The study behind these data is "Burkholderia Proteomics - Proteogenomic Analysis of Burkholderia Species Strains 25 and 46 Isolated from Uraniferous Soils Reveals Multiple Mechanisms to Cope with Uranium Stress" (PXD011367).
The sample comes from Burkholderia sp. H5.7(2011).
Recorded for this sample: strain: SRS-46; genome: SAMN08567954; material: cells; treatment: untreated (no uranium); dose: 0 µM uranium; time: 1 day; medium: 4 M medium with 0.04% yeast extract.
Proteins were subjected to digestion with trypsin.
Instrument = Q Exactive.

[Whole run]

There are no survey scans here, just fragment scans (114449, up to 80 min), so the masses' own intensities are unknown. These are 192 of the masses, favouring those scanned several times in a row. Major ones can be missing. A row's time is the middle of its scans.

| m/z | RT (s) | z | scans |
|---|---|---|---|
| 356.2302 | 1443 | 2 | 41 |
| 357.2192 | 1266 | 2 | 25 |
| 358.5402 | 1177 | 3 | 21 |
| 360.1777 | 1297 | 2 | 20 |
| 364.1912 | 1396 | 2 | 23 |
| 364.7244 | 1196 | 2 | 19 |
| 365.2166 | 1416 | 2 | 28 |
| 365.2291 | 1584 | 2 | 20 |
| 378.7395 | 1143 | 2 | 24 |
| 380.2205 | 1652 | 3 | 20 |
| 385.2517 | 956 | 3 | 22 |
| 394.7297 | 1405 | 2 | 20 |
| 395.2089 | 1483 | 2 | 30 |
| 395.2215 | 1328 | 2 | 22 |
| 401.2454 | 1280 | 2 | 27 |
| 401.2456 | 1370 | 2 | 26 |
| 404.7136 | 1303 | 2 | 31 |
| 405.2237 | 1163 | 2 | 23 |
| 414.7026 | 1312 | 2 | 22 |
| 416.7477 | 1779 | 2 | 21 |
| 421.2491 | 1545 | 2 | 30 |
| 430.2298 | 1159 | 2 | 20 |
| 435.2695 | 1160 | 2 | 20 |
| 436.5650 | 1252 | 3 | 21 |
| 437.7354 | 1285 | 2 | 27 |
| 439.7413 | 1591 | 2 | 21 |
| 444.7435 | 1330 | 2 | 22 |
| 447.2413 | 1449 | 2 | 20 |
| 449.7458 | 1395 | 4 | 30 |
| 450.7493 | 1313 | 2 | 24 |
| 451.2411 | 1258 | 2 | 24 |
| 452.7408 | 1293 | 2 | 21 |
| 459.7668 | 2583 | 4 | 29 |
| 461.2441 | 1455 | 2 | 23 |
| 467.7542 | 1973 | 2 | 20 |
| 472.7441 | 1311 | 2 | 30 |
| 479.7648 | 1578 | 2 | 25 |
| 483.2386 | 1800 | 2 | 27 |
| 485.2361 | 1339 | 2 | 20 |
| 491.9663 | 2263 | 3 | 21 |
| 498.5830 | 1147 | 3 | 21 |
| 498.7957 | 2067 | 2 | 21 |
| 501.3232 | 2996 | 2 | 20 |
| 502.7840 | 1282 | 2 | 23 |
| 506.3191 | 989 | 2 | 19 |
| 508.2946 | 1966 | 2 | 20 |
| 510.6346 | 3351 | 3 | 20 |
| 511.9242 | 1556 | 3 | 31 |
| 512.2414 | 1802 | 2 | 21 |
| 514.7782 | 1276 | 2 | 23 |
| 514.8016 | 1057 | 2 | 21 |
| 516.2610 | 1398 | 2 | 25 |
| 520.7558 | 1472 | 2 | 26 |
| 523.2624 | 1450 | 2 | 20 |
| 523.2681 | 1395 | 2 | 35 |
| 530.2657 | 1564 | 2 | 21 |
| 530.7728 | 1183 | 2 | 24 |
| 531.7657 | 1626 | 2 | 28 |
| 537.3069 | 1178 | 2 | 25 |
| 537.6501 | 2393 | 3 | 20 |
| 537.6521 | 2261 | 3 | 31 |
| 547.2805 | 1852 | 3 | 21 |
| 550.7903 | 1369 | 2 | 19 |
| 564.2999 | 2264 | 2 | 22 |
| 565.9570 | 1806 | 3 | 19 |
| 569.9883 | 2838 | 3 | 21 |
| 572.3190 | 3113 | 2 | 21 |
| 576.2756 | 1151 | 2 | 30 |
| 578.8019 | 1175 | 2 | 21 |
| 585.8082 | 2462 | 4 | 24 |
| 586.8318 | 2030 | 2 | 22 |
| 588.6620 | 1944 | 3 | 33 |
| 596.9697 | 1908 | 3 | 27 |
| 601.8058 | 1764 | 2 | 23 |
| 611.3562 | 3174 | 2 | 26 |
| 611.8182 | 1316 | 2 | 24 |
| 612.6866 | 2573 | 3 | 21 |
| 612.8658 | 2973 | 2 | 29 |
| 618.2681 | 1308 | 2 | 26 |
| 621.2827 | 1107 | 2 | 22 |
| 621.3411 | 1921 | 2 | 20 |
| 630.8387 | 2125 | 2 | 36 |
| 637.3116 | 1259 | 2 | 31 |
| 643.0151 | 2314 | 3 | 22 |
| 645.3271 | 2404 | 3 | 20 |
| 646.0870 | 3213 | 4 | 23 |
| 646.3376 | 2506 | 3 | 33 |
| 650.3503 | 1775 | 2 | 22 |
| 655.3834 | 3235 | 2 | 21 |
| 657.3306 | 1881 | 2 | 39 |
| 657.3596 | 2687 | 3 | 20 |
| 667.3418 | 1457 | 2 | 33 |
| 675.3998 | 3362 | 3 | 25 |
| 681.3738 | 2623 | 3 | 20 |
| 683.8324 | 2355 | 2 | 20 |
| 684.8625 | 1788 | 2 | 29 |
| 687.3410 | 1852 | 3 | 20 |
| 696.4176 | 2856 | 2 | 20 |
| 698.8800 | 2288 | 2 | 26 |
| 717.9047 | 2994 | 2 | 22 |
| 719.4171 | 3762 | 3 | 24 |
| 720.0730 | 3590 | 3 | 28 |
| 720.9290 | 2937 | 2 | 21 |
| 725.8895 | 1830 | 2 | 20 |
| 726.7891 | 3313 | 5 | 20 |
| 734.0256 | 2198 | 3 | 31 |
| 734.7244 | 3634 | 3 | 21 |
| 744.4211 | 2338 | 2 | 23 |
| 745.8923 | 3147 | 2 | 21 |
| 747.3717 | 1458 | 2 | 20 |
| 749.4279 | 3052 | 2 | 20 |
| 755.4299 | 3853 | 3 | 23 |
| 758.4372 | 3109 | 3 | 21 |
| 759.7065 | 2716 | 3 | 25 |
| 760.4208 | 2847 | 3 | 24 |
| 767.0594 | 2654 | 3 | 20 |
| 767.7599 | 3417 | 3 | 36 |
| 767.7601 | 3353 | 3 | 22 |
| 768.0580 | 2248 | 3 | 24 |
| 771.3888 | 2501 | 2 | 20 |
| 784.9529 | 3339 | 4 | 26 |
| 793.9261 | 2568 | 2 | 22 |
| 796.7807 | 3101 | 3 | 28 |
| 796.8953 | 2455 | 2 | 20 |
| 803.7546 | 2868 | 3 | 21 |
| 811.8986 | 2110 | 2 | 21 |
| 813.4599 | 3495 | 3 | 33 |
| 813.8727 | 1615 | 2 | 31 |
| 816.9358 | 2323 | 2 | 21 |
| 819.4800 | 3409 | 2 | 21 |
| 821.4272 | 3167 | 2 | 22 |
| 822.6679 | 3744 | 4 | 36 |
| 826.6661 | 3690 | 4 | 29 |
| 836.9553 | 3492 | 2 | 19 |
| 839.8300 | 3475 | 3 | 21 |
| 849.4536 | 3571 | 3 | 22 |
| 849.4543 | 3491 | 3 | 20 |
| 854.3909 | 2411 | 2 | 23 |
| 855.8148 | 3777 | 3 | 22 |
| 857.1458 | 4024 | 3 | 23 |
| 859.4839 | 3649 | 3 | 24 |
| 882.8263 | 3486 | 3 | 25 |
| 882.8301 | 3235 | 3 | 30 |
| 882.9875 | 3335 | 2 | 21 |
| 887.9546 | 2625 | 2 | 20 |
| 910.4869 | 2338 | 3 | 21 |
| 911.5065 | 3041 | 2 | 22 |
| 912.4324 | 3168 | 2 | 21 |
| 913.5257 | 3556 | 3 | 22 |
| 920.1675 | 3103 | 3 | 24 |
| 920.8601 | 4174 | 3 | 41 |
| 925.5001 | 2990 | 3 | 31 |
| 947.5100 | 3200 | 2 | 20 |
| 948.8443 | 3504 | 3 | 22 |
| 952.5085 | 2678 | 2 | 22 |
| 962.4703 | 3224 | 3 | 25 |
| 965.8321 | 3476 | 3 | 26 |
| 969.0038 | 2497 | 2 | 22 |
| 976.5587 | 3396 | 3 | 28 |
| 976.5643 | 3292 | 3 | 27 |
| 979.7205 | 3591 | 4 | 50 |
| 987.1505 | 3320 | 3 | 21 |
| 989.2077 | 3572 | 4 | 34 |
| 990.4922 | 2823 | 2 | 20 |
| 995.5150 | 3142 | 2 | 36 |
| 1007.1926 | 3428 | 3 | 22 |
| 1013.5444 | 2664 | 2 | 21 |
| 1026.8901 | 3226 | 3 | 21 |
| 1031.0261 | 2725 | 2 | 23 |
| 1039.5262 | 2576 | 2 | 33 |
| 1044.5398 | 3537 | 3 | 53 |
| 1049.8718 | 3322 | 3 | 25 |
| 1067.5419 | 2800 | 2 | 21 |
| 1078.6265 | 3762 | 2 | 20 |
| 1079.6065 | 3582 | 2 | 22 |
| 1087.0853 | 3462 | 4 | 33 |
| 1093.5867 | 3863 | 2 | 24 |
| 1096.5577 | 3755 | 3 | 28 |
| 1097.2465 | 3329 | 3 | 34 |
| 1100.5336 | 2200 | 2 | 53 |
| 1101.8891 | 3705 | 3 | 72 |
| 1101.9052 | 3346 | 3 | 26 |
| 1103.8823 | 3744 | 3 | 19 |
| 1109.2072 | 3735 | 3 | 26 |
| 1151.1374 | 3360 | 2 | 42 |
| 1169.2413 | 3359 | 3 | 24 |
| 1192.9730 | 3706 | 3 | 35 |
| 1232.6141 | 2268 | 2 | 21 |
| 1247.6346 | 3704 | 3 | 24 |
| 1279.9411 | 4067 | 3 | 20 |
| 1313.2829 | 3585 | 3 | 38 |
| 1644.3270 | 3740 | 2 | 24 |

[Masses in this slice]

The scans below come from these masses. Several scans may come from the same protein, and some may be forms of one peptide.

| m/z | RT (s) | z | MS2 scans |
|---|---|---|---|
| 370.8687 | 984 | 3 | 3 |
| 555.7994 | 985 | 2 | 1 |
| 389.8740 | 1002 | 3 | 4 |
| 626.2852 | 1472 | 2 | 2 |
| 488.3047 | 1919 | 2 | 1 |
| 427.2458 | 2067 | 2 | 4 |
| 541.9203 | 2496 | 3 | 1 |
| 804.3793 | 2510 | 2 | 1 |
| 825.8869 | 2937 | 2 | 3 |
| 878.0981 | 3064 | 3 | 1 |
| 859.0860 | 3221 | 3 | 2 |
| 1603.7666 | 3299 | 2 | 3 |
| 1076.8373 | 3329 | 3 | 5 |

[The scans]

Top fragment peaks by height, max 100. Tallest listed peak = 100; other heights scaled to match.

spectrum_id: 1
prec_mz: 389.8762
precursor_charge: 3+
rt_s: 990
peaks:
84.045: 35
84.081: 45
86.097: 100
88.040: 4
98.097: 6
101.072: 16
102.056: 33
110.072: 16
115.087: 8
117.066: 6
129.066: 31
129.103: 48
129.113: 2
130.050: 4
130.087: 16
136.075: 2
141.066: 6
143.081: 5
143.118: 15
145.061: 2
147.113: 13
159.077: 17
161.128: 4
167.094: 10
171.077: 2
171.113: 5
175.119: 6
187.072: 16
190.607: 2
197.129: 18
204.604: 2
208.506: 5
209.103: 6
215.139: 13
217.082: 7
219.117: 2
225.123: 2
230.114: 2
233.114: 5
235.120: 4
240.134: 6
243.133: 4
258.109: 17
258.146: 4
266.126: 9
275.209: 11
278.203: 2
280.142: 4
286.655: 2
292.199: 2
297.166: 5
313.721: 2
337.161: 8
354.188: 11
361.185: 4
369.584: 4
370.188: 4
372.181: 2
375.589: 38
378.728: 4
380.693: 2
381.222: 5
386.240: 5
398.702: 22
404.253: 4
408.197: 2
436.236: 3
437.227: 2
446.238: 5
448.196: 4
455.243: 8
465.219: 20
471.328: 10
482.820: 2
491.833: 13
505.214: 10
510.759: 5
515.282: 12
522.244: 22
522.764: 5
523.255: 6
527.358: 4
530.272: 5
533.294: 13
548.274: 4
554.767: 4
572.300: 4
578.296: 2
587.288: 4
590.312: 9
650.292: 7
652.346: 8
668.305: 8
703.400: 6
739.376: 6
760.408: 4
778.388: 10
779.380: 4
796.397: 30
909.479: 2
Rank 1: H[Carbamidomethyl]AAQGLEEKK [low]; [Carbamidomethyl]-HAAQGLEEKK [very low]
Same sequence; the site is what is uncertain.
Protein: PrkA AAA domain-containing protein (DM43_3556, A0AA88Z2D6, Burkholderia cepacia), if the peptide is right
Explained peaks, taking the likeliest candidate: 147.113 (y1); 275.209 (y2); 404.253 (y3); 533.294 (y4); 703.400 (y6); 266.126 (b2); 337.161 (b3); 465.219 (b4); 233.114 (b4(2+)); 522.244 (b5); 129.103 (y1-H2O); 130.087 (y1-NH3); 386.240 (y3-H2O); 515.282 (y4-H2O); 258.146 (y4-H2O(2+)); 448.196 (b4-NH3); 505.214 (b5-NH3); 167.094 (a1); 437.227 (a4); 84.045 (Imm-E-H2O); 84.081 (Imm-K-NH3); 86.097 (Imm-L/I); 101.072 (Imm-Q); 102.056 (Imm-E); 110.072 (Imm-H)

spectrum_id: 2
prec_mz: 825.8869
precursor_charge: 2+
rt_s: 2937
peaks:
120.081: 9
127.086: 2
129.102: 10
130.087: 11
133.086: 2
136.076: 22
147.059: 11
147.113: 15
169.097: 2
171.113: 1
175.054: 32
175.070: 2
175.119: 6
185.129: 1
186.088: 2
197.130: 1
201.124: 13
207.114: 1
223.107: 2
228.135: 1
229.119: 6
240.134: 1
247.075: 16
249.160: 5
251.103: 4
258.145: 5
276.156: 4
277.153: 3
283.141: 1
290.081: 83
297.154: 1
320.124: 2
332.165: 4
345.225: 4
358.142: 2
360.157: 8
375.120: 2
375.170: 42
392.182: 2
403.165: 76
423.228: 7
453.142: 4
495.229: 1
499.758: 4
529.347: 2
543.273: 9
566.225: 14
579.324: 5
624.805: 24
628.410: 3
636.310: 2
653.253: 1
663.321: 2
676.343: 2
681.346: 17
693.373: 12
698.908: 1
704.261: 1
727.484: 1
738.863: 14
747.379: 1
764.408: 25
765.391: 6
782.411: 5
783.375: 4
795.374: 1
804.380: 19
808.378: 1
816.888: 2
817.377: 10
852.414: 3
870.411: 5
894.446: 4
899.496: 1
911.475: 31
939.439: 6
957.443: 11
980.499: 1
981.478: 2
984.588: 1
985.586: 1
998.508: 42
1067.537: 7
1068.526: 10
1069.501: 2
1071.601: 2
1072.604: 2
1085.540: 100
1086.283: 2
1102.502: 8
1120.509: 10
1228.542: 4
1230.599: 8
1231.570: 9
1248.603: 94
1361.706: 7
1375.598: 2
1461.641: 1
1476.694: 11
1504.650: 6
Rank 1: [Carbamyl]-MDIYSSFANRFEK [high]
Protein: PrkA AAA domain-containing protein (DM43_3556, A0AA88Z2D6, Burkholderia cepacia)
Explained peaks: 147.113 (y1); 276.156 (y2); 423.228 (y3); 579.324 (y4); 693.373 (y5); 764.408 (y6); 911.475 (y7); 998.508 (y8); 499.758 (y8(2+)); 1085.540 (y9); 543.273 (y9(2+)); 1248.603 (y10); 624.805 (y10(2+)); 681.346 (y11(2+)); 738.863 (y12(2+)); 175.054 (b1); 290.081 (b2); 403.165 (b3); 566.225 (b4); 1228.542 (b10); 1375.598 (b11); 1504.650 (b12); 129.102 (y1-H2O); 130.087 (y1-NH3); 258.145 (y2-H2O); 676.343 (y5-NH3); 747.379 (y6-NH3); 894.446 (y7-NH3); 980.499 (y8-H2O); 981.478 (y8-NH3); 1067.537 (y9-H2O); 1230.599 (y10-H2O); 1231.570 (y10-NH3); 147.059 (a1); 375.170 (a3); 816.888 (prec-H2O(2+)); 817.377 (prec-NH3(2+)); 175.070 (internal-SS); 186.088 (internal-AN); 201.124 (internal-DI-CO); 223.107 (internal-YS-CO); 229.119 (internal-DI); 249.160 (internal-IY-CO); 251.103 (internal-YS); 277.153 (internal-IY); 392.182 (internal-DIY); 120.081 (Imm-F); 136.076 (Imm-Y)

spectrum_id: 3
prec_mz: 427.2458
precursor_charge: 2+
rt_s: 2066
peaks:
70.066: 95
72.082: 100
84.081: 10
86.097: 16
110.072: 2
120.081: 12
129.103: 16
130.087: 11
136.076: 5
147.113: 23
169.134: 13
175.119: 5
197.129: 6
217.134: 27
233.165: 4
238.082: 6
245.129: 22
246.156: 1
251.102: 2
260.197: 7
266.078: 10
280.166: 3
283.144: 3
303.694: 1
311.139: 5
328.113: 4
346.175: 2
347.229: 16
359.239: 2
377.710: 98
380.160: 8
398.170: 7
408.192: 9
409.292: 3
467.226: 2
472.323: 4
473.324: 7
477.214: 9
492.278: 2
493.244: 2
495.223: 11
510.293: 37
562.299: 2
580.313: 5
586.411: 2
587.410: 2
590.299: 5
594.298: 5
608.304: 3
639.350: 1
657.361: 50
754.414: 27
Rank 1: VPFYSLK [very high]
Protein: a variant or close relative of PrkA AAA domain-containing protein (DM43_3556, A0AA88Z2D6, Burkholderia cepacia)
Explained peaks: 147.113 (y1); 260.197 (y2); 347.229 (y3); 510.293 (y4); 657.361 (y5); 754.414 (y6); 377.710 (y6(2+)); 197.129 (b2); 594.298 (b5); 129.103 (y1-H2O); 130.087 (y1-NH3); 492.278 (y4-H2O); 639.350 (y5-H2O); 169.134 (a2); 217.134 (internal-PF-CO); 245.129 (internal-PF); 251.102 (internal-YS); 283.144 (internal-FY-CO); 311.139 (internal-FY); 380.160 (internal-FYS-H2O); 398.170 (internal-FYS); 408.192 (internal-PFY); 495.223 (internal-PFYS); 70.066 (Imm-P); 72.082 (Imm-V); 84.081 (Imm-K-NH3); 86.097 (Imm-L/I); 120.081 (Imm-F); 136.076 (Imm-Y)

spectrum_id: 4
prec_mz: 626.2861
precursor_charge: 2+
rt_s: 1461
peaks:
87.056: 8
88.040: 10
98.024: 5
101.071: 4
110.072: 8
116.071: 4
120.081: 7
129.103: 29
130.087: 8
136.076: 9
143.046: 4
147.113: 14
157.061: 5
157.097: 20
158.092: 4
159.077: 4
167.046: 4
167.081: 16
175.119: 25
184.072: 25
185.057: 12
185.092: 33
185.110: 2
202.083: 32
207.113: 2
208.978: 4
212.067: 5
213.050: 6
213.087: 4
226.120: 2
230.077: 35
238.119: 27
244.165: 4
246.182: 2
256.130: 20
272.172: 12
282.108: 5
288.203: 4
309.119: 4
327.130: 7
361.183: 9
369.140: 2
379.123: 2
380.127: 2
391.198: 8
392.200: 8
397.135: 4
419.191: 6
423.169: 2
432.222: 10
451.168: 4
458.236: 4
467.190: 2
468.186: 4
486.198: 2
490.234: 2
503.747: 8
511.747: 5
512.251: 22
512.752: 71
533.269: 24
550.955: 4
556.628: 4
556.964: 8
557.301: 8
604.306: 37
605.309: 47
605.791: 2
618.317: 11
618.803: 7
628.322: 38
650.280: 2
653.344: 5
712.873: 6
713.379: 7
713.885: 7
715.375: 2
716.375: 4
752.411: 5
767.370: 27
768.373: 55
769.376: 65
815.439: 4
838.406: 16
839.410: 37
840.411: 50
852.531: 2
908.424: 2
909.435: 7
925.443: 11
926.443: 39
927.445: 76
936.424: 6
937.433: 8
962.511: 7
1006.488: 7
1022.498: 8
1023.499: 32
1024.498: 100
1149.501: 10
Rank 1: NDPSAYATAGER [very high]
Protein: PrkA AAA domain-containing protein (DM43_3556, A0AA88Z2D6, Burkholderia cepacia)
Explained peaks: 175.119 (y1); 361.183 (y3); 432.222 (y4); 533.269 (y5); 604.306 (y6); 767.370 (y7); 838.406 (y8); 925.443 (y9); 1022.498 (y10); 511.747 (y10(2+)); 230.077 (b2); 327.130 (b3); 158.092 (y1-NH3); 212.067 (b2-H2O); 213.050 (b2-NH3); 309.119 (b3-H2O); 397.135 (b4-NH3); 467.190 (b5-H2O); 87.056 (a1); 202.083 (a2); 238.119 (internal-PSA-H2O); 256.130 (internal-PSA); 419.191 (internal-PSAY); 88.040 (Imm-D); 136.076 (Imm-Y)

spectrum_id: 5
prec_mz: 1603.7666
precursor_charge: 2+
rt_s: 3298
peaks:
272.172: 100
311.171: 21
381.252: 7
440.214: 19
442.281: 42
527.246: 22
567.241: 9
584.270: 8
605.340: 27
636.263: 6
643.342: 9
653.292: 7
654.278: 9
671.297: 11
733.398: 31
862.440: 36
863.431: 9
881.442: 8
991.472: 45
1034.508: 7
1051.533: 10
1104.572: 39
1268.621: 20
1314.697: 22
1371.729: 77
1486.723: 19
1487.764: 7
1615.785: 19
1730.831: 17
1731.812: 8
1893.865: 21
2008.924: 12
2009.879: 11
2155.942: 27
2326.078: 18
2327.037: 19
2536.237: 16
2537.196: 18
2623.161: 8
Rank 1: GSPVNESPLGLFDYDEDGPILEEQYGIPR [very high]
Protein: PrkA AAA domain-containing protein (DM43_3556, A0AA88Z2D6, Burkholderia cepacia)
Explained peaks: 272.172 (y2); 442.281 (y4); 605.340 (y5); 733.398 (y6); 862.440 (y7); 991.472 (y8); 1104.572 (y9); 1314.697 (y11); 1371.729 (y12); 1615.785 (y14); 1730.831 (y15); 1893.865 (y16); 2008.924 (y17); 2155.942 (y18); 2326.078 (y20); 2536.237 (y22); 1268.621 (y22(2+)); 584.270 (b6); 671.297 (b7); 881.442 (b9); 1051.533 (b11); 567.241 (b6-NH3); 653.292 (b7-H2O); 654.278 (b7-NH3); 863.431 (b9-H2O); 1034.508 (b11-NH3); 2327.037 (b22-H2O); 311.171 (internal-PVN); 381.252 (internal-PLGL); 440.214 (internal-PVNE); 527.246 (internal-PVNES); 643.342 (internal-PLGLFD)

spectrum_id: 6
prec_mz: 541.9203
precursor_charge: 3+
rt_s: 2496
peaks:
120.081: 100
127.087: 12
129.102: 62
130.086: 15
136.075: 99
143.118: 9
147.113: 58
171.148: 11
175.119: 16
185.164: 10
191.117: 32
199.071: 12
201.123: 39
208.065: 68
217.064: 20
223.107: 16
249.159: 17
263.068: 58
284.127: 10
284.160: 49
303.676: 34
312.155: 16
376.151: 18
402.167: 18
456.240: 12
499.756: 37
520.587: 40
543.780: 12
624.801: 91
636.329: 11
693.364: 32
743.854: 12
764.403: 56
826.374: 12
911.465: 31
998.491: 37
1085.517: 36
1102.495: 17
Relative to scan 2, the neutral mass is about 27.02 Da lighter. Shared peaks include that scan's y1, y5, y6, y7, y8, y8(2+), y9 and y10(2+). Shifted by that mass: scan 2's b2 to 263.068, b3 to 376.151.
Rank 1: M[Oxidation]DIYSSFANRFEK [very high]
Protein: PrkA AAA domain-containing protein (DM43_3556, A0AA88Z2D6, Burkholderia cepacia)
Explained peaks: 147.113 (y1); 693.364 (y5); 764.403 (y6); 911.465 (y7); 456.240 (y7(2+)); 998.491 (y8); 499.756 (y8(2+)); 1085.517 (y9); 624.801 (y10(2+)); 263.068 (b2); 376.151 (b3); 129.102 (y1-H2O); 130.086 (y1-NH3); 199.071 (b2-CH4SO); 312.155 (b3-CH4SO); 520.587 (prec-CH4SO(3+)); 120.081 (Imm-F); 136.075 (Imm-Y)

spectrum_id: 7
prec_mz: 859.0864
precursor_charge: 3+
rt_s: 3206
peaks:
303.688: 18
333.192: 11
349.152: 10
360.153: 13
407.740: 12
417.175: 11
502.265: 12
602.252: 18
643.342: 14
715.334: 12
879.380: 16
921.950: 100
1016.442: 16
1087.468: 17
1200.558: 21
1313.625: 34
Rank 1: GTEGFGAIPFDGIILAHSNESEWK [high]
Protein: a variant or close relative of PrkA AAA domain-containing protein (DM43_3556, A0AA88Z2D6, Burkholderia cepacia)
Explained peaks: 333.192 (y2); 879.380 (y7); 1016.442 (y8); 1087.468 (y9); 1200.558 (y10); 1313.625 (y11); 921.950 (y16(2+)); 602.252 (b7-H2O); 715.334 (b8-H2O); 360.153 (internal-PFD); 417.175 (internal-PFDG); 643.342 (internal-PFDGII)

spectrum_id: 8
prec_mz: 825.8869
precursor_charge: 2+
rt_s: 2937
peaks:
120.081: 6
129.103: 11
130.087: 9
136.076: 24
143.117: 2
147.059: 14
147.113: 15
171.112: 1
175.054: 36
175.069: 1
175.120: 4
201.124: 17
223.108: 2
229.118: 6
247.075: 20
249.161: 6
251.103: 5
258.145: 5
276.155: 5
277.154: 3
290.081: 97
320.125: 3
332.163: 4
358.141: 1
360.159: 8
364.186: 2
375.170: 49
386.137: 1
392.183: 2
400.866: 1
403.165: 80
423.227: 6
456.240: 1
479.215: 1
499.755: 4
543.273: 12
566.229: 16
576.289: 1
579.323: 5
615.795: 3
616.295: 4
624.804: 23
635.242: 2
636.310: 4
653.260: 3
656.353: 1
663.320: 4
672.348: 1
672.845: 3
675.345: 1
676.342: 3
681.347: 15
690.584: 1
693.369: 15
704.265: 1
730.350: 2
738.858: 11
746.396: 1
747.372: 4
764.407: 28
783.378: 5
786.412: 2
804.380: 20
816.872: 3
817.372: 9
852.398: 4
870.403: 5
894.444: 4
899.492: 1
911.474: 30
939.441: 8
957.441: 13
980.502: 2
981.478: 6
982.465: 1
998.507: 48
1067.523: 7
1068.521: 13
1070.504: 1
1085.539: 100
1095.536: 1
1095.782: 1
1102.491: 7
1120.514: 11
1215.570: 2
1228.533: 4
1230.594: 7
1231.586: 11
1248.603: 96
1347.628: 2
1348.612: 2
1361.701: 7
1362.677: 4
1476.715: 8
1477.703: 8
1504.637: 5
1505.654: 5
The same precursor as scan 2 and at about the same time. Recurring here: scan 2's y8, y8(2+), y9, y9(2+), y10, y10(2+), y11(2+) and y12(2+).
Rank 1: [Carbamyl]-MDIYSSFANRFEK [high]
Protein: PrkA AAA domain-containing protein (DM43_3556, A0AA88Z2D6, Burkholderia cepacia)
Explained peaks: 147.113 (y1); 276.155 (y2); 423.227 (y3); 579.323 (y4); 693.369 (y5); 764.407 (y6); 911.474 (y7); 456.240 (y7(2+)); 998.507 (y8); 499.755 (y8(2+)); 1085.539 (y9); 543.273 (y9(2+)); 1248.603 (y10); 624.804 (y10(2+)); 681.347 (y11(2+)); 1476.715 (y12); 738.858 (y12(2+)); 175.054 (b1); 290.081 (b2); 403.165 (b3); 566.229 (b4); 653.260 (b5); 1228.533 (b10); 129.103 (y1-H2O); 130.087 (y1-NH3); 258.145 (y2-H2O); 676.342 (y5-NH3); 746.396 (y6-H2O); 747.372 (y6-NH3); 894.444 (y7-NH3); 980.502 (y8-H2O); 981.478 (y8-NH3); 1067.523 (y9-H2O); 1068.521 (y9-NH3); 1230.594 (y10-H2O); 1231.586 (y10-NH3); 615.795 (y10-H2O(2+)); 616.295 (y10-NH3(2+)); 672.348 (y11-H2O(2+)); 730.350 (y12-NH3(2+)); 147.059 (a1); 375.170 (a3); 816.872 (prec-H2O(2+)); 817.372 (prec-NH3(2+)); 201.124 (internal-DI-CO); 223.108 (internal-YS-CO); 229.118 (internal-DI); 249.161 (internal-IY-CO); 251.103 (internal-YS); 277.154 (internal-IY); 364.186 (internal-IYS); 392.183 (internal-DIY); 479.215 (internal-DIYS); 120.081 (Imm-F); 136.076 (Imm-Y)

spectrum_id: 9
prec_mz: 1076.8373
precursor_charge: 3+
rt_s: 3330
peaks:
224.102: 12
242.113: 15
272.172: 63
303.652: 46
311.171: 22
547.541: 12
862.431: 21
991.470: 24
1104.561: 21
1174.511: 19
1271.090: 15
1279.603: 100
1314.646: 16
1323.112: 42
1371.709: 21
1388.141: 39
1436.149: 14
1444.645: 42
Rank 1: GSPVNESPLGLFDYDEDGPILEEQYGIPR + a sodium ion in place of a proton (+21.982 Da) (site open) [low]
Protein: PrkA AAA domain-containing protein (DM43_3556, A0AA88Z2D6, Burkholderia cepacia), if the peptide is right
Explained peaks: 272.172 (y2); 862.431 (y7); 991.470 (y8); 1104.561 (y9); 1371.709 (y12); 1174.511 (y20(2+)); 1279.603 (y22(2+)); 1323.112 (y23(2+)); 1444.645 (y25(2+)); 242.113 (b3); 1271.090 (y22-NH3(2+)); 1436.149 (y25-NH3(2+)); 224.102 (b3-H2O); 311.171 (internal-PVN)

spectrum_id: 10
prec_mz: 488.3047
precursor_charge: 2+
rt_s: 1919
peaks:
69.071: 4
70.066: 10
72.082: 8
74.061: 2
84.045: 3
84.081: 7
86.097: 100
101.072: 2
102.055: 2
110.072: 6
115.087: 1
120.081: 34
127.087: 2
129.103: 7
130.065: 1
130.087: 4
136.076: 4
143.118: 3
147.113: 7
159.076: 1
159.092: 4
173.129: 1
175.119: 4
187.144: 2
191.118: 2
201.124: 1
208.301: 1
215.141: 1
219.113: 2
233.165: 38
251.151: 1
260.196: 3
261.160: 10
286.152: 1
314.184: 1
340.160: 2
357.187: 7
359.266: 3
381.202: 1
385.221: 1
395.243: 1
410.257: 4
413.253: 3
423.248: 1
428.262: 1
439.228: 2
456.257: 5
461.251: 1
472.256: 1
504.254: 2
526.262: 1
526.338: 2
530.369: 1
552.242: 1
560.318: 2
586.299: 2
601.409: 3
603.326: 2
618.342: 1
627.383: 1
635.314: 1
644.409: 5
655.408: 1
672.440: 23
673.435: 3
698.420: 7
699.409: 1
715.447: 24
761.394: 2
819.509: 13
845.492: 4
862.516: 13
Rank 1: IFANK[Carbamyl]VIK [high]
Protein: PrkA AAA domain-containing protein (DM43_3556, A0AA88Z2D6, Burkholderia cepacia)
Explained peaks: 147.113 (y1); 260.196 (y2); 359.266 (y3); 530.369 (y4); 644.409 (y5); 715.447 (y6); 862.516 (y7); 261.160 (b2); 129.103 (y1-H2O); 130.087 (y1-NH3); 627.383 (y5-NH3); 698.420 (y6-NH3); 845.492 (y7-NH3); 423.248 (y7-NH3(2+)); 314.184 (b3-H2O); 233.165 (a2); 191.118 (internal-FA-CO); 219.113 (internal-FA); 286.152 (internal-NK[Carbamyl]); 357.187 (internal-ANK[Carbamyl]); 385.221 (internal-NK[Carbamyl]V); 456.257 (internal-ANK[Carbamyl]V); 504.254 (internal-FANK[Carbamyl]); 72.082 (Imm-V); 84.081 (Imm-K-NH3); 86.097 (Imm-L/I); 120.081 (Imm-F)

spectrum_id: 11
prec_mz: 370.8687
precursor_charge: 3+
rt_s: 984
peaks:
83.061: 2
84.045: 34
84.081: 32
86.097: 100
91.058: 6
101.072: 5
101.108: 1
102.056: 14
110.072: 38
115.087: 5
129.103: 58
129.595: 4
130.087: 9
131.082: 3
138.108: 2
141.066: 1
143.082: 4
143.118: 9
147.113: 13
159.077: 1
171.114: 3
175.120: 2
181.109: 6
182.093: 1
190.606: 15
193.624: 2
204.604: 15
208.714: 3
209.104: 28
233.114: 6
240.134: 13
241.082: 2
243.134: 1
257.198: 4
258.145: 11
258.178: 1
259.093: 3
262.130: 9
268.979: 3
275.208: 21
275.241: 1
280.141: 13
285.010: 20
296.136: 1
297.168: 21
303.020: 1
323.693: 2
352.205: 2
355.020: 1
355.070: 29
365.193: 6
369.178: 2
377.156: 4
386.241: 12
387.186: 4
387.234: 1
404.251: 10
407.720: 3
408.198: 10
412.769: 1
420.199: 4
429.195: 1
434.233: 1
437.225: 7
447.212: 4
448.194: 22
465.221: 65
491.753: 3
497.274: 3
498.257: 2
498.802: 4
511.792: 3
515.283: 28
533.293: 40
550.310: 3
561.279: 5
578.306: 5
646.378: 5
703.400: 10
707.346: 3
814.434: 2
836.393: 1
Rank 1: HAAQGLEEKK [very high]
Protein: PrkA AAA domain-containing protein (DM43_3556, A0AA88Z2D6, Burkholderia cepacia)
Explained peaks: 147.113 (y1); 275.208 (y2); 138.108 (y2(2+)); 404.251 (y3); 533.293 (y4); 646.378 (y5); 323.693 (y5(2+)); 703.400 (y6); 352.205 (y6(2+)); 209.104 (b2); 280.141 (b3); 408.198 (b4); 204.604 (b4(2+)); 465.221 (b5); 233.114 (b5(2+)); 578.306 (b6); 707.346 (b7); 836.393 (b8); 129.103 (y1-H2O); 130.087 (y1-NH3); 257.198 (y2-H2O); 129.595 (y2-NH3(2+)); 386.241 (y3-H2O); 193.624 (y3-H2O(2+)); 515.283 (y4-H2O); 258.145 (y4-H2O(2+)); 814.434 (y7-NH3); 407.720 (y7-NH3(2+)); 262.130 (b3-H2O); 447.212 (b5-H2O); 448.194 (b5-NH3); 561.279 (b6-NH3); 181.109 (a2); 437.225 (a5); 550.310 (a6); 365.193 (prec-NH3(3+)); 115.087 (internal-AA-CO); 143.082 (internal-AA); 143.118 (internal-GL-CO); 171.114 (internal-GL); 241.082 (internal-EE-H2O); 243.134 (internal-LE); 259.093 (internal-EE); 369.178 (internal-EEK-H2O); 387.186 (internal-EEK); 429.195 (internal-GLEE); 84.045 (Imm-E-H2O); 84.081 (Imm-K-NH3); 86.097 (Imm-L/I); 101.072 (Imm-Q); 101.108 (Imm-K); 102.056 (Imm-E); 110.072 (Imm-H)

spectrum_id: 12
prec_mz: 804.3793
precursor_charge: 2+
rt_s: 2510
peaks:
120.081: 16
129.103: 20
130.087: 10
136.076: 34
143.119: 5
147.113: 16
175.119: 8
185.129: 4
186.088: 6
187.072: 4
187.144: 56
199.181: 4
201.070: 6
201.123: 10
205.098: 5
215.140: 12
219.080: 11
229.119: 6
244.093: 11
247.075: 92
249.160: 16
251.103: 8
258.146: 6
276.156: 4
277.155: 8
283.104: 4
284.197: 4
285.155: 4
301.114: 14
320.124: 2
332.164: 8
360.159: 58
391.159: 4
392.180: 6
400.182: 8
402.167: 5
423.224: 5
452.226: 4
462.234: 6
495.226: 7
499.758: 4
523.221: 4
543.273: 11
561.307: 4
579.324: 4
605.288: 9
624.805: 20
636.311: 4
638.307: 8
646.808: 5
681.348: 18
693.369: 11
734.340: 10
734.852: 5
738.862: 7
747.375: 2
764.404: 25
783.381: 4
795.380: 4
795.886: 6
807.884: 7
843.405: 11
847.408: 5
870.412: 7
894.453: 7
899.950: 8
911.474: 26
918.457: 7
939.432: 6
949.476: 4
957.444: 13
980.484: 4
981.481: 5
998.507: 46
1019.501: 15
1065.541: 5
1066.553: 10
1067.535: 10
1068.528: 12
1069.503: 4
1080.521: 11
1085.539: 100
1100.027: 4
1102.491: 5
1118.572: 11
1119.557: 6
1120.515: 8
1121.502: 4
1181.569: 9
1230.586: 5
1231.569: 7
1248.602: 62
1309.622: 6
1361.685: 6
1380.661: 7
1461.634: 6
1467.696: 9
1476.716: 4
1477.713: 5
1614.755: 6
Relative to scan 6, this peptide measures about 16.00 Da lighter. Shared peaks include that scan's y1, y5, y6, y7, y8, y8(2+), y9 and y10(2+). Moved by the same mass: scan 6's b2 to 247.075, b3 to 360.159.
Rank 1: MDIYSSFANRFEK [very high]
Protein: PrkA AAA domain-containing protein (DM43_3556, A0AA88Z2D6, Burkholderia cepacia)
Explained peaks: 147.113 (y1); 276.156 (y2); 423.224 (y3); 579.324 (y4); 693.369 (y5); 764.404 (y6); 911.474 (y7); 998.507 (y8); 499.758 (y8(2+)); 1085.539 (y9); 543.273 (y9(2+)); 1248.602 (y10); 624.805 (y10(2+)); 1361.685 (y11); 681.348 (y11(2+)); 1476.716 (y12); 738.862 (y12(2+)); 247.075 (b2); 360.159 (b3); 523.221 (b4); 129.103 (y1-H2O); 130.087 (y1-NH3); 258.146 (y2-H2O); 747.375 (y6-NH3); 894.453 (y7-NH3); 981.481 (y8-NH3); 1067.535 (y9-H2O); 1230.586 (y10-H2O); 1231.569 (y10-NH3); 219.080 (a2); 332.164 (a3); 495.226 (a4); 795.380 (prec-H2O(2+)); 186.088 (internal-AN); 201.123 (internal-DI-CO); 229.119 (internal-DI); 249.160 (internal-IY-CO); 251.103 (internal-YS); 277.155 (internal-IY); 392.180 (internal-DIY); 120.081 (Imm-F); 136.076 (Imm-Y); 795.886 (prec-H2O(2+) M+1); 1477.713 (y12 M+1)

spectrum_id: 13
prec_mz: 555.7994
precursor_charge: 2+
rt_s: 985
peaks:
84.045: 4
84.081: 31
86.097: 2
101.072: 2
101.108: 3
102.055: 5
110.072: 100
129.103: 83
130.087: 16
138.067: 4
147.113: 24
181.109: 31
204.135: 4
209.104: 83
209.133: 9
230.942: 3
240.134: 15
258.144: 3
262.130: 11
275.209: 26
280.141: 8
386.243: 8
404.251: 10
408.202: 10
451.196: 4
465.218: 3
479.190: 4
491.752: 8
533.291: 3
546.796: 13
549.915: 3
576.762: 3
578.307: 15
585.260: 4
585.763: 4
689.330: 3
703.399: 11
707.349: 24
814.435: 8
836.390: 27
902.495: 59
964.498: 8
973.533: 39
The same neutral mass as scan 11, at another charge and at about the same time. Shared peaks include that scan's b6, b7, b8, y1, y2, y3, y4 and y6.
Rank 1: HAAQGLEEKK [very high]
Protein: PrkA AAA domain-containing protein (DM43_3556, A0AA88Z2D6, Burkholderia cepacia)
Explained peaks: 147.113 (y1); 275.209 (y2); 404.251 (y3); 533.291 (y4); 703.399 (y6); 902.495 (y8); 973.533 (y9); 209.104 (b2); 280.141 (b3); 408.202 (b4); 465.218 (b5); 578.307 (b6); 707.349 (b7); 836.390 (b8); 129.103 (y1-H2O); 130.087 (y1-NH3); 386.243 (y3-H2O); 814.435 (y7-NH3); 262.130 (b3-H2O); 181.109 (a2); 546.796 (prec-H2O(2+)); 240.134 (internal-EK-H2O); 258.144 (internal-EK); 84.045 (Imm-E-H2O); 84.081 (Imm-K-NH3); 86.097 (Imm-L/I); 101.072 (Imm-Q); 101.108 (Imm-K); 102.055 (Imm-E); 110.072 (Imm-H)

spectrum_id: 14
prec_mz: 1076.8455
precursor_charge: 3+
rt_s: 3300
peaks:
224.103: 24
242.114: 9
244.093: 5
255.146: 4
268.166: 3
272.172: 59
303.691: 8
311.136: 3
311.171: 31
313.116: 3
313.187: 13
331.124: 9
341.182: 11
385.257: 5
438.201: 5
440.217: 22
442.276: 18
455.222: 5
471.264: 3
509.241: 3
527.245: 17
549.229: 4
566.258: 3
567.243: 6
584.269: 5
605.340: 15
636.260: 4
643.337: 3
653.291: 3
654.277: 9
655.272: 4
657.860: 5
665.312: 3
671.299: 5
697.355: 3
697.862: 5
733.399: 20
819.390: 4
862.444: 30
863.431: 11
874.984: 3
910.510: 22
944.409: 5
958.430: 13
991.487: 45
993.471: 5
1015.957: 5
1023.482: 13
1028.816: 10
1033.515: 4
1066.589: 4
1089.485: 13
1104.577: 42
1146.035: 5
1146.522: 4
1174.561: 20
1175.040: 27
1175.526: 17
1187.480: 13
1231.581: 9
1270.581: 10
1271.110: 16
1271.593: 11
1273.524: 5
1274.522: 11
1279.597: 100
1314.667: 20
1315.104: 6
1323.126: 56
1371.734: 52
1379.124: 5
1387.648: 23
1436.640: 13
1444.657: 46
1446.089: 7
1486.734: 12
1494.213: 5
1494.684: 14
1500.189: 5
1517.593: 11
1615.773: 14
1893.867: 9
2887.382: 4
Against scan 5, this peptide measures about 22.00 Da heavier. The peaks in common include scan 5's y4, y5, y6, y7, y8, y9, y12 and y14. Moved by the same mass, divided by the ion's charge: scan 5's y22(2+) to 1279.597.
Rank 1: GSPVNESPLGLFDYDEDGPILEEQYGIPR with a sodium ion in place of a proton (+21.982 Da) (unlocalised) [high]
Protein: PrkA AAA domain-containing protein (DM43_3556, A0AA88Z2D6, Burkholderia cepacia)
Explained peaks: 272.172 (y2); 385.257 (y3); 442.276 (y4); 605.340 (y5); 733.399 (y6); 862.444 (y7); 991.487 (y8); 1104.577 (y9); 657.860 (y11(2+)); 1371.734 (y12); 1486.734 (y13); 1615.773 (y14); 958.430 (y16(2+)); 1015.957 (y17(2+)); 1089.485 (y18(2+)); 1146.035 (y19(2+)); 1174.561 (y20(2+)); 1279.597 (y22(2+)); 1323.126 (y23(2+)); 1387.648 (y24(2+)); 1444.657 (y25(2+)); 1494.213 (y26(2+)); 1028.816 (y27(3+)); 242.114 (b3); 341.182 (b4); 455.222 (b5); 584.269 (b6); 671.299 (b7); 255.146 (y2-NH3); 1270.581 (y22-H2O(2+)); 1271.110 (y22-NH3(2+)); 1379.124 (y24-NH3(2+)); 224.103 (b3-H2O); 438.201 (b5-NH3); 566.258 (b6-H2O); 567.243 (b6-NH3); 653.291 (b7-H2O); 654.277 (b7-NH3); 863.431 (b9-H2O); 1033.515 (b11-H2O); 313.187 (a4); 244.093 (internal-NE); 268.166 (internal-PLG); 311.171 (internal-PVN); 313.116 (internal-NES-H2O); 331.124 (internal-NES); 440.217 (internal-PVNE); 527.245 (internal-PVNES)

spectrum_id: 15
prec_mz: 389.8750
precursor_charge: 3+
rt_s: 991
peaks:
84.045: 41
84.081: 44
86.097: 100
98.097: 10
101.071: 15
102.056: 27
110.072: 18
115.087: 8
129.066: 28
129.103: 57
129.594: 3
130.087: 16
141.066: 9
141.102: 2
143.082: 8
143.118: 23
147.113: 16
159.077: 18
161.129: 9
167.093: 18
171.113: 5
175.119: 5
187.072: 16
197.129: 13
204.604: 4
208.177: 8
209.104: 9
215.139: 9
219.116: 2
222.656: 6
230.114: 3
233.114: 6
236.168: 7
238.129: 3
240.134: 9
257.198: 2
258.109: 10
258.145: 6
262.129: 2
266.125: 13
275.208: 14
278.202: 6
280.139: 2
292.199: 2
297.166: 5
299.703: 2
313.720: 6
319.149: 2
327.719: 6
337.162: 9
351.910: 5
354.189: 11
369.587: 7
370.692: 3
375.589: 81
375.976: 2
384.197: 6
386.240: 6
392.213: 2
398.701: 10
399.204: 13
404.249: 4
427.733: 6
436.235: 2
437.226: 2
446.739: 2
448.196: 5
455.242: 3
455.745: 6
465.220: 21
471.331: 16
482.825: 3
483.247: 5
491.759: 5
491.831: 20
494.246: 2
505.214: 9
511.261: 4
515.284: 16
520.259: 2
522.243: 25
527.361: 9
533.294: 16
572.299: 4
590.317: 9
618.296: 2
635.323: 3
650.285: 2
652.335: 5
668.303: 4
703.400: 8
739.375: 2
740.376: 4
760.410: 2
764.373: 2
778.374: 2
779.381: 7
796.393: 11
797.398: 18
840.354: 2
Compared with scan 11, the neutral mass is about 57.02 Da heavier. Shared peaks include scan 11's y1, y2, y3, y4 and y6. Moved by the same mass, divided by the ion's charge: scan 11's b2 to 266.125, b3 to 337.162, b4 to 465.220, b4(2+) to 233.114, b5 to 522.243.
Rank 1: H[Carbamidomethyl]AAQGLEEKK [low]; [Carbamidomethyl]-HAAQGLEEKK [very low]
Same sequence; the site is what is uncertain.
Protein: PrkA AAA domain-containing protein (DM43_3556, A0AA88Z2D6, Burkholderia cepacia), if the peptide is right
Explained peaks, taking the likeliest candidate: 147.113 (y1); 275.208 (y2); 404.249 (y3); 533.294 (y4); 703.400 (y6); 266.125 (b2); 337.162 (b3); 465.220 (b4); 233.114 (b4(2+)); 522.243 (b5); 635.323 (b6); 764.373 (b7); 511.261 (b9(2+)); 129.103 (y1-H2O); 130.087 (y1-NH3); 257.198 (y2-H2O); 129.594 (y2-NH3(2+)); 386.240 (y3-H2O); 515.284 (y4-H2O); 258.145 (y4-H2O(2+)); 319.149 (b3-H2O); 448.196 (b4-NH3); 505.214 (b5-NH3); 618.296 (b6-NH3); 167.093 (a1); 238.129 (a2); 437.226 (a4); 494.246 (a5); 384.197 (prec-NH3(3+)); 84.045 (Imm-E-H2O); 84.081 (Imm-K-NH3); 86.097 (Imm-L/I); 101.071 (Imm-Q); 102.056 (Imm-E); 110.072 (Imm-H)

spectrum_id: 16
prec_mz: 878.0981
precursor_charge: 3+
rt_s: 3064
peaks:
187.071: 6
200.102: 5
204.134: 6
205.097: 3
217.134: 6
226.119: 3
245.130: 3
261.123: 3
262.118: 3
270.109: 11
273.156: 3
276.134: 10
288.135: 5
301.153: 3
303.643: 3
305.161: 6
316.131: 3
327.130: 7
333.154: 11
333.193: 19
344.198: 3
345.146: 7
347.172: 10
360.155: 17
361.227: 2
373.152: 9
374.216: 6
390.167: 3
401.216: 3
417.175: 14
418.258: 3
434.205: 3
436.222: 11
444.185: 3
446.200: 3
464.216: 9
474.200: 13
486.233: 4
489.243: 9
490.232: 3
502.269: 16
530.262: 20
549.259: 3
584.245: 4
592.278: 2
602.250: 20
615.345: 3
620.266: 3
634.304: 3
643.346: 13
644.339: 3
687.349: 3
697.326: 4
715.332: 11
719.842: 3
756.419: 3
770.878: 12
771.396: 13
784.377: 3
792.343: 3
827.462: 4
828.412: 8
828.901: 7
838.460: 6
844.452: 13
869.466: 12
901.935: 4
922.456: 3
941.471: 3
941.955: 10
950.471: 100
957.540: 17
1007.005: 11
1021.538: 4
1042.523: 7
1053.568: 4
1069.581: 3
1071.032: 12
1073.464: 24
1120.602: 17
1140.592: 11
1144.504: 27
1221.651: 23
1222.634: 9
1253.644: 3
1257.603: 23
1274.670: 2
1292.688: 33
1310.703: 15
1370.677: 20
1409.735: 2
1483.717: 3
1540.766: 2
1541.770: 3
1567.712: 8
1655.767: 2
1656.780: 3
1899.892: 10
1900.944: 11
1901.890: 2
Against scan 7, the neutral mass is about 57.04 Da heavier. Shared peaks include scan 7's y2. Shifted by that mass, divided by the ion's charge: that scan's y8 to 1073.464, y9 to 1144.504, y10 to 1257.603, y11 to 1370.677, y16(2+) to 950.471.
Rank 1: GTEGFGAIPFDGIILAH[Carbamidomethyl]SNESEWK [moderate]; GTEGFGAIPFDGIILAHSNE[Carbamidomethyl]SEWK [very low]
Same sequence; the site is what is uncertain.
Protein: a variant or close relative of PrkA AAA domain-containing protein (DM43_3556, A0AA88Z2D6, Burkholderia cepacia), if the peptide is right
Explained peaks, taking the likeliest candidate: 333.193 (y2); 549.259 (y4); 792.343 (y6); 1073.464 (y8); 1144.504 (y9); 1257.603 (y10); 1370.677 (y11); 1540.766 (y13); 770.878 (y13(2+)); 828.412 (y14(2+)); 901.935 (y15(2+)); 1899.892 (y16); 950.471 (y16(2+)); 1007.005 (y17(2+)); 1071.032 (y19(2+)); 345.146 (b4); 620.266 (b7); 1042.523 (b20(2+)); 941.471 (y16-H2O(2+)); 941.955 (y16-NH3(2+)); 270.109 (b3-H2O); 327.130 (b4-H2O); 474.200 (b5-H2O); 602.250 (b7-H2O); 715.332 (b8-H2O); 1541.770 (b16-H2O); 187.071 (internal-EG); 205.097 (internal-GF); 217.134 (internal-PF-CO); 245.130 (internal-PF); 262.118 (internal-GFG); 276.134 (internal-FGA); 288.135 (internal-EW-CO); 316.131 (internal-EW); 333.154 (internal-GFGA); 360.155 (internal-PFD); 417.175 (internal-PFDG); 530.262 (internal-PFDGI); 643.346 (internal-PFDGII)

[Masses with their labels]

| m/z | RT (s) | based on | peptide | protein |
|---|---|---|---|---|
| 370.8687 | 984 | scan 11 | HAAQGLEEKK | PrkA AAA domain-containing protein (A0AA88Z2D6) |
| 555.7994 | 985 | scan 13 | HAAQGLEEKK | PrkA AAA domain-containing protein (A0AA88Z2D6) |
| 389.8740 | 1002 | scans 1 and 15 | H[Carbamidomethyl]AAQGLEEKK (uncertain) | PrkA AAA domain-containing protein (A0AA88Z2D6), if the peptide is right |
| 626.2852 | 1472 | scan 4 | NDPSAYATAGER | PrkA AAA domain-containing protein (A0AA88Z2D6) |
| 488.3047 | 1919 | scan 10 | IFANK[Carbamyl]VIK | PrkA AAA domain-containing protein (A0AA88Z2D6) |
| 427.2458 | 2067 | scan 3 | VPFYSLK | a variant or close relative of PrkA AAA domain-containing protein (A0AA88Z2D6) |
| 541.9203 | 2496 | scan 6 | M[Oxidation]DIYSSFANRFEK | PrkA AAA domain-containing protein (A0AA88Z2D6) |
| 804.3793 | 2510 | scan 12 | MDIYSSFANRFEK | PrkA AAA domain-containing protein (A0AA88Z2D6) |
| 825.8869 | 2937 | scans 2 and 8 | [Carbamyl]-MDIYSSFANRFEK | PrkA AAA domain-containing protein (A0AA88Z2D6) |
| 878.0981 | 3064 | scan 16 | GTEGFGAIPFDGIILAH[Carbamidomethyl]SNESEWK (uncertain) | a variant or close relative of PrkA AAA domain-containing protein (A0AA88Z2D6), if the peptide is right |
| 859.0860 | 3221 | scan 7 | GTEGFGAIPFDGIILAHSNESEWK | a variant or close relative of PrkA AAA domain-containing protein (A0AA88Z2D6) |
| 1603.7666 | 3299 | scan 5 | GSPVNESPLGLFDYDEDGPILEEQYGIPR | PrkA AAA domain-containing protein (A0AA88Z2D6) |
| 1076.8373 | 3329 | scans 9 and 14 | GSPVNESPLGLFDYDEDGPILEEQYGIPR + a sodium ion in place of a proton (+21.982 Da) (site open) | PrkA AAA domain-containing protein (A0AA88Z2D6) |

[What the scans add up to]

- Scans 2, 3, 4, 5, 6, 7, 8, 10, 11, 12, 13 and 14: 7 peptides of PrkA AAA domain-containing protein (DM43_3556, A0AA88Z2D6, Burkholderia cepacia) or of its close relatives. Scans 1, 9, 15 and 16 may belong here too.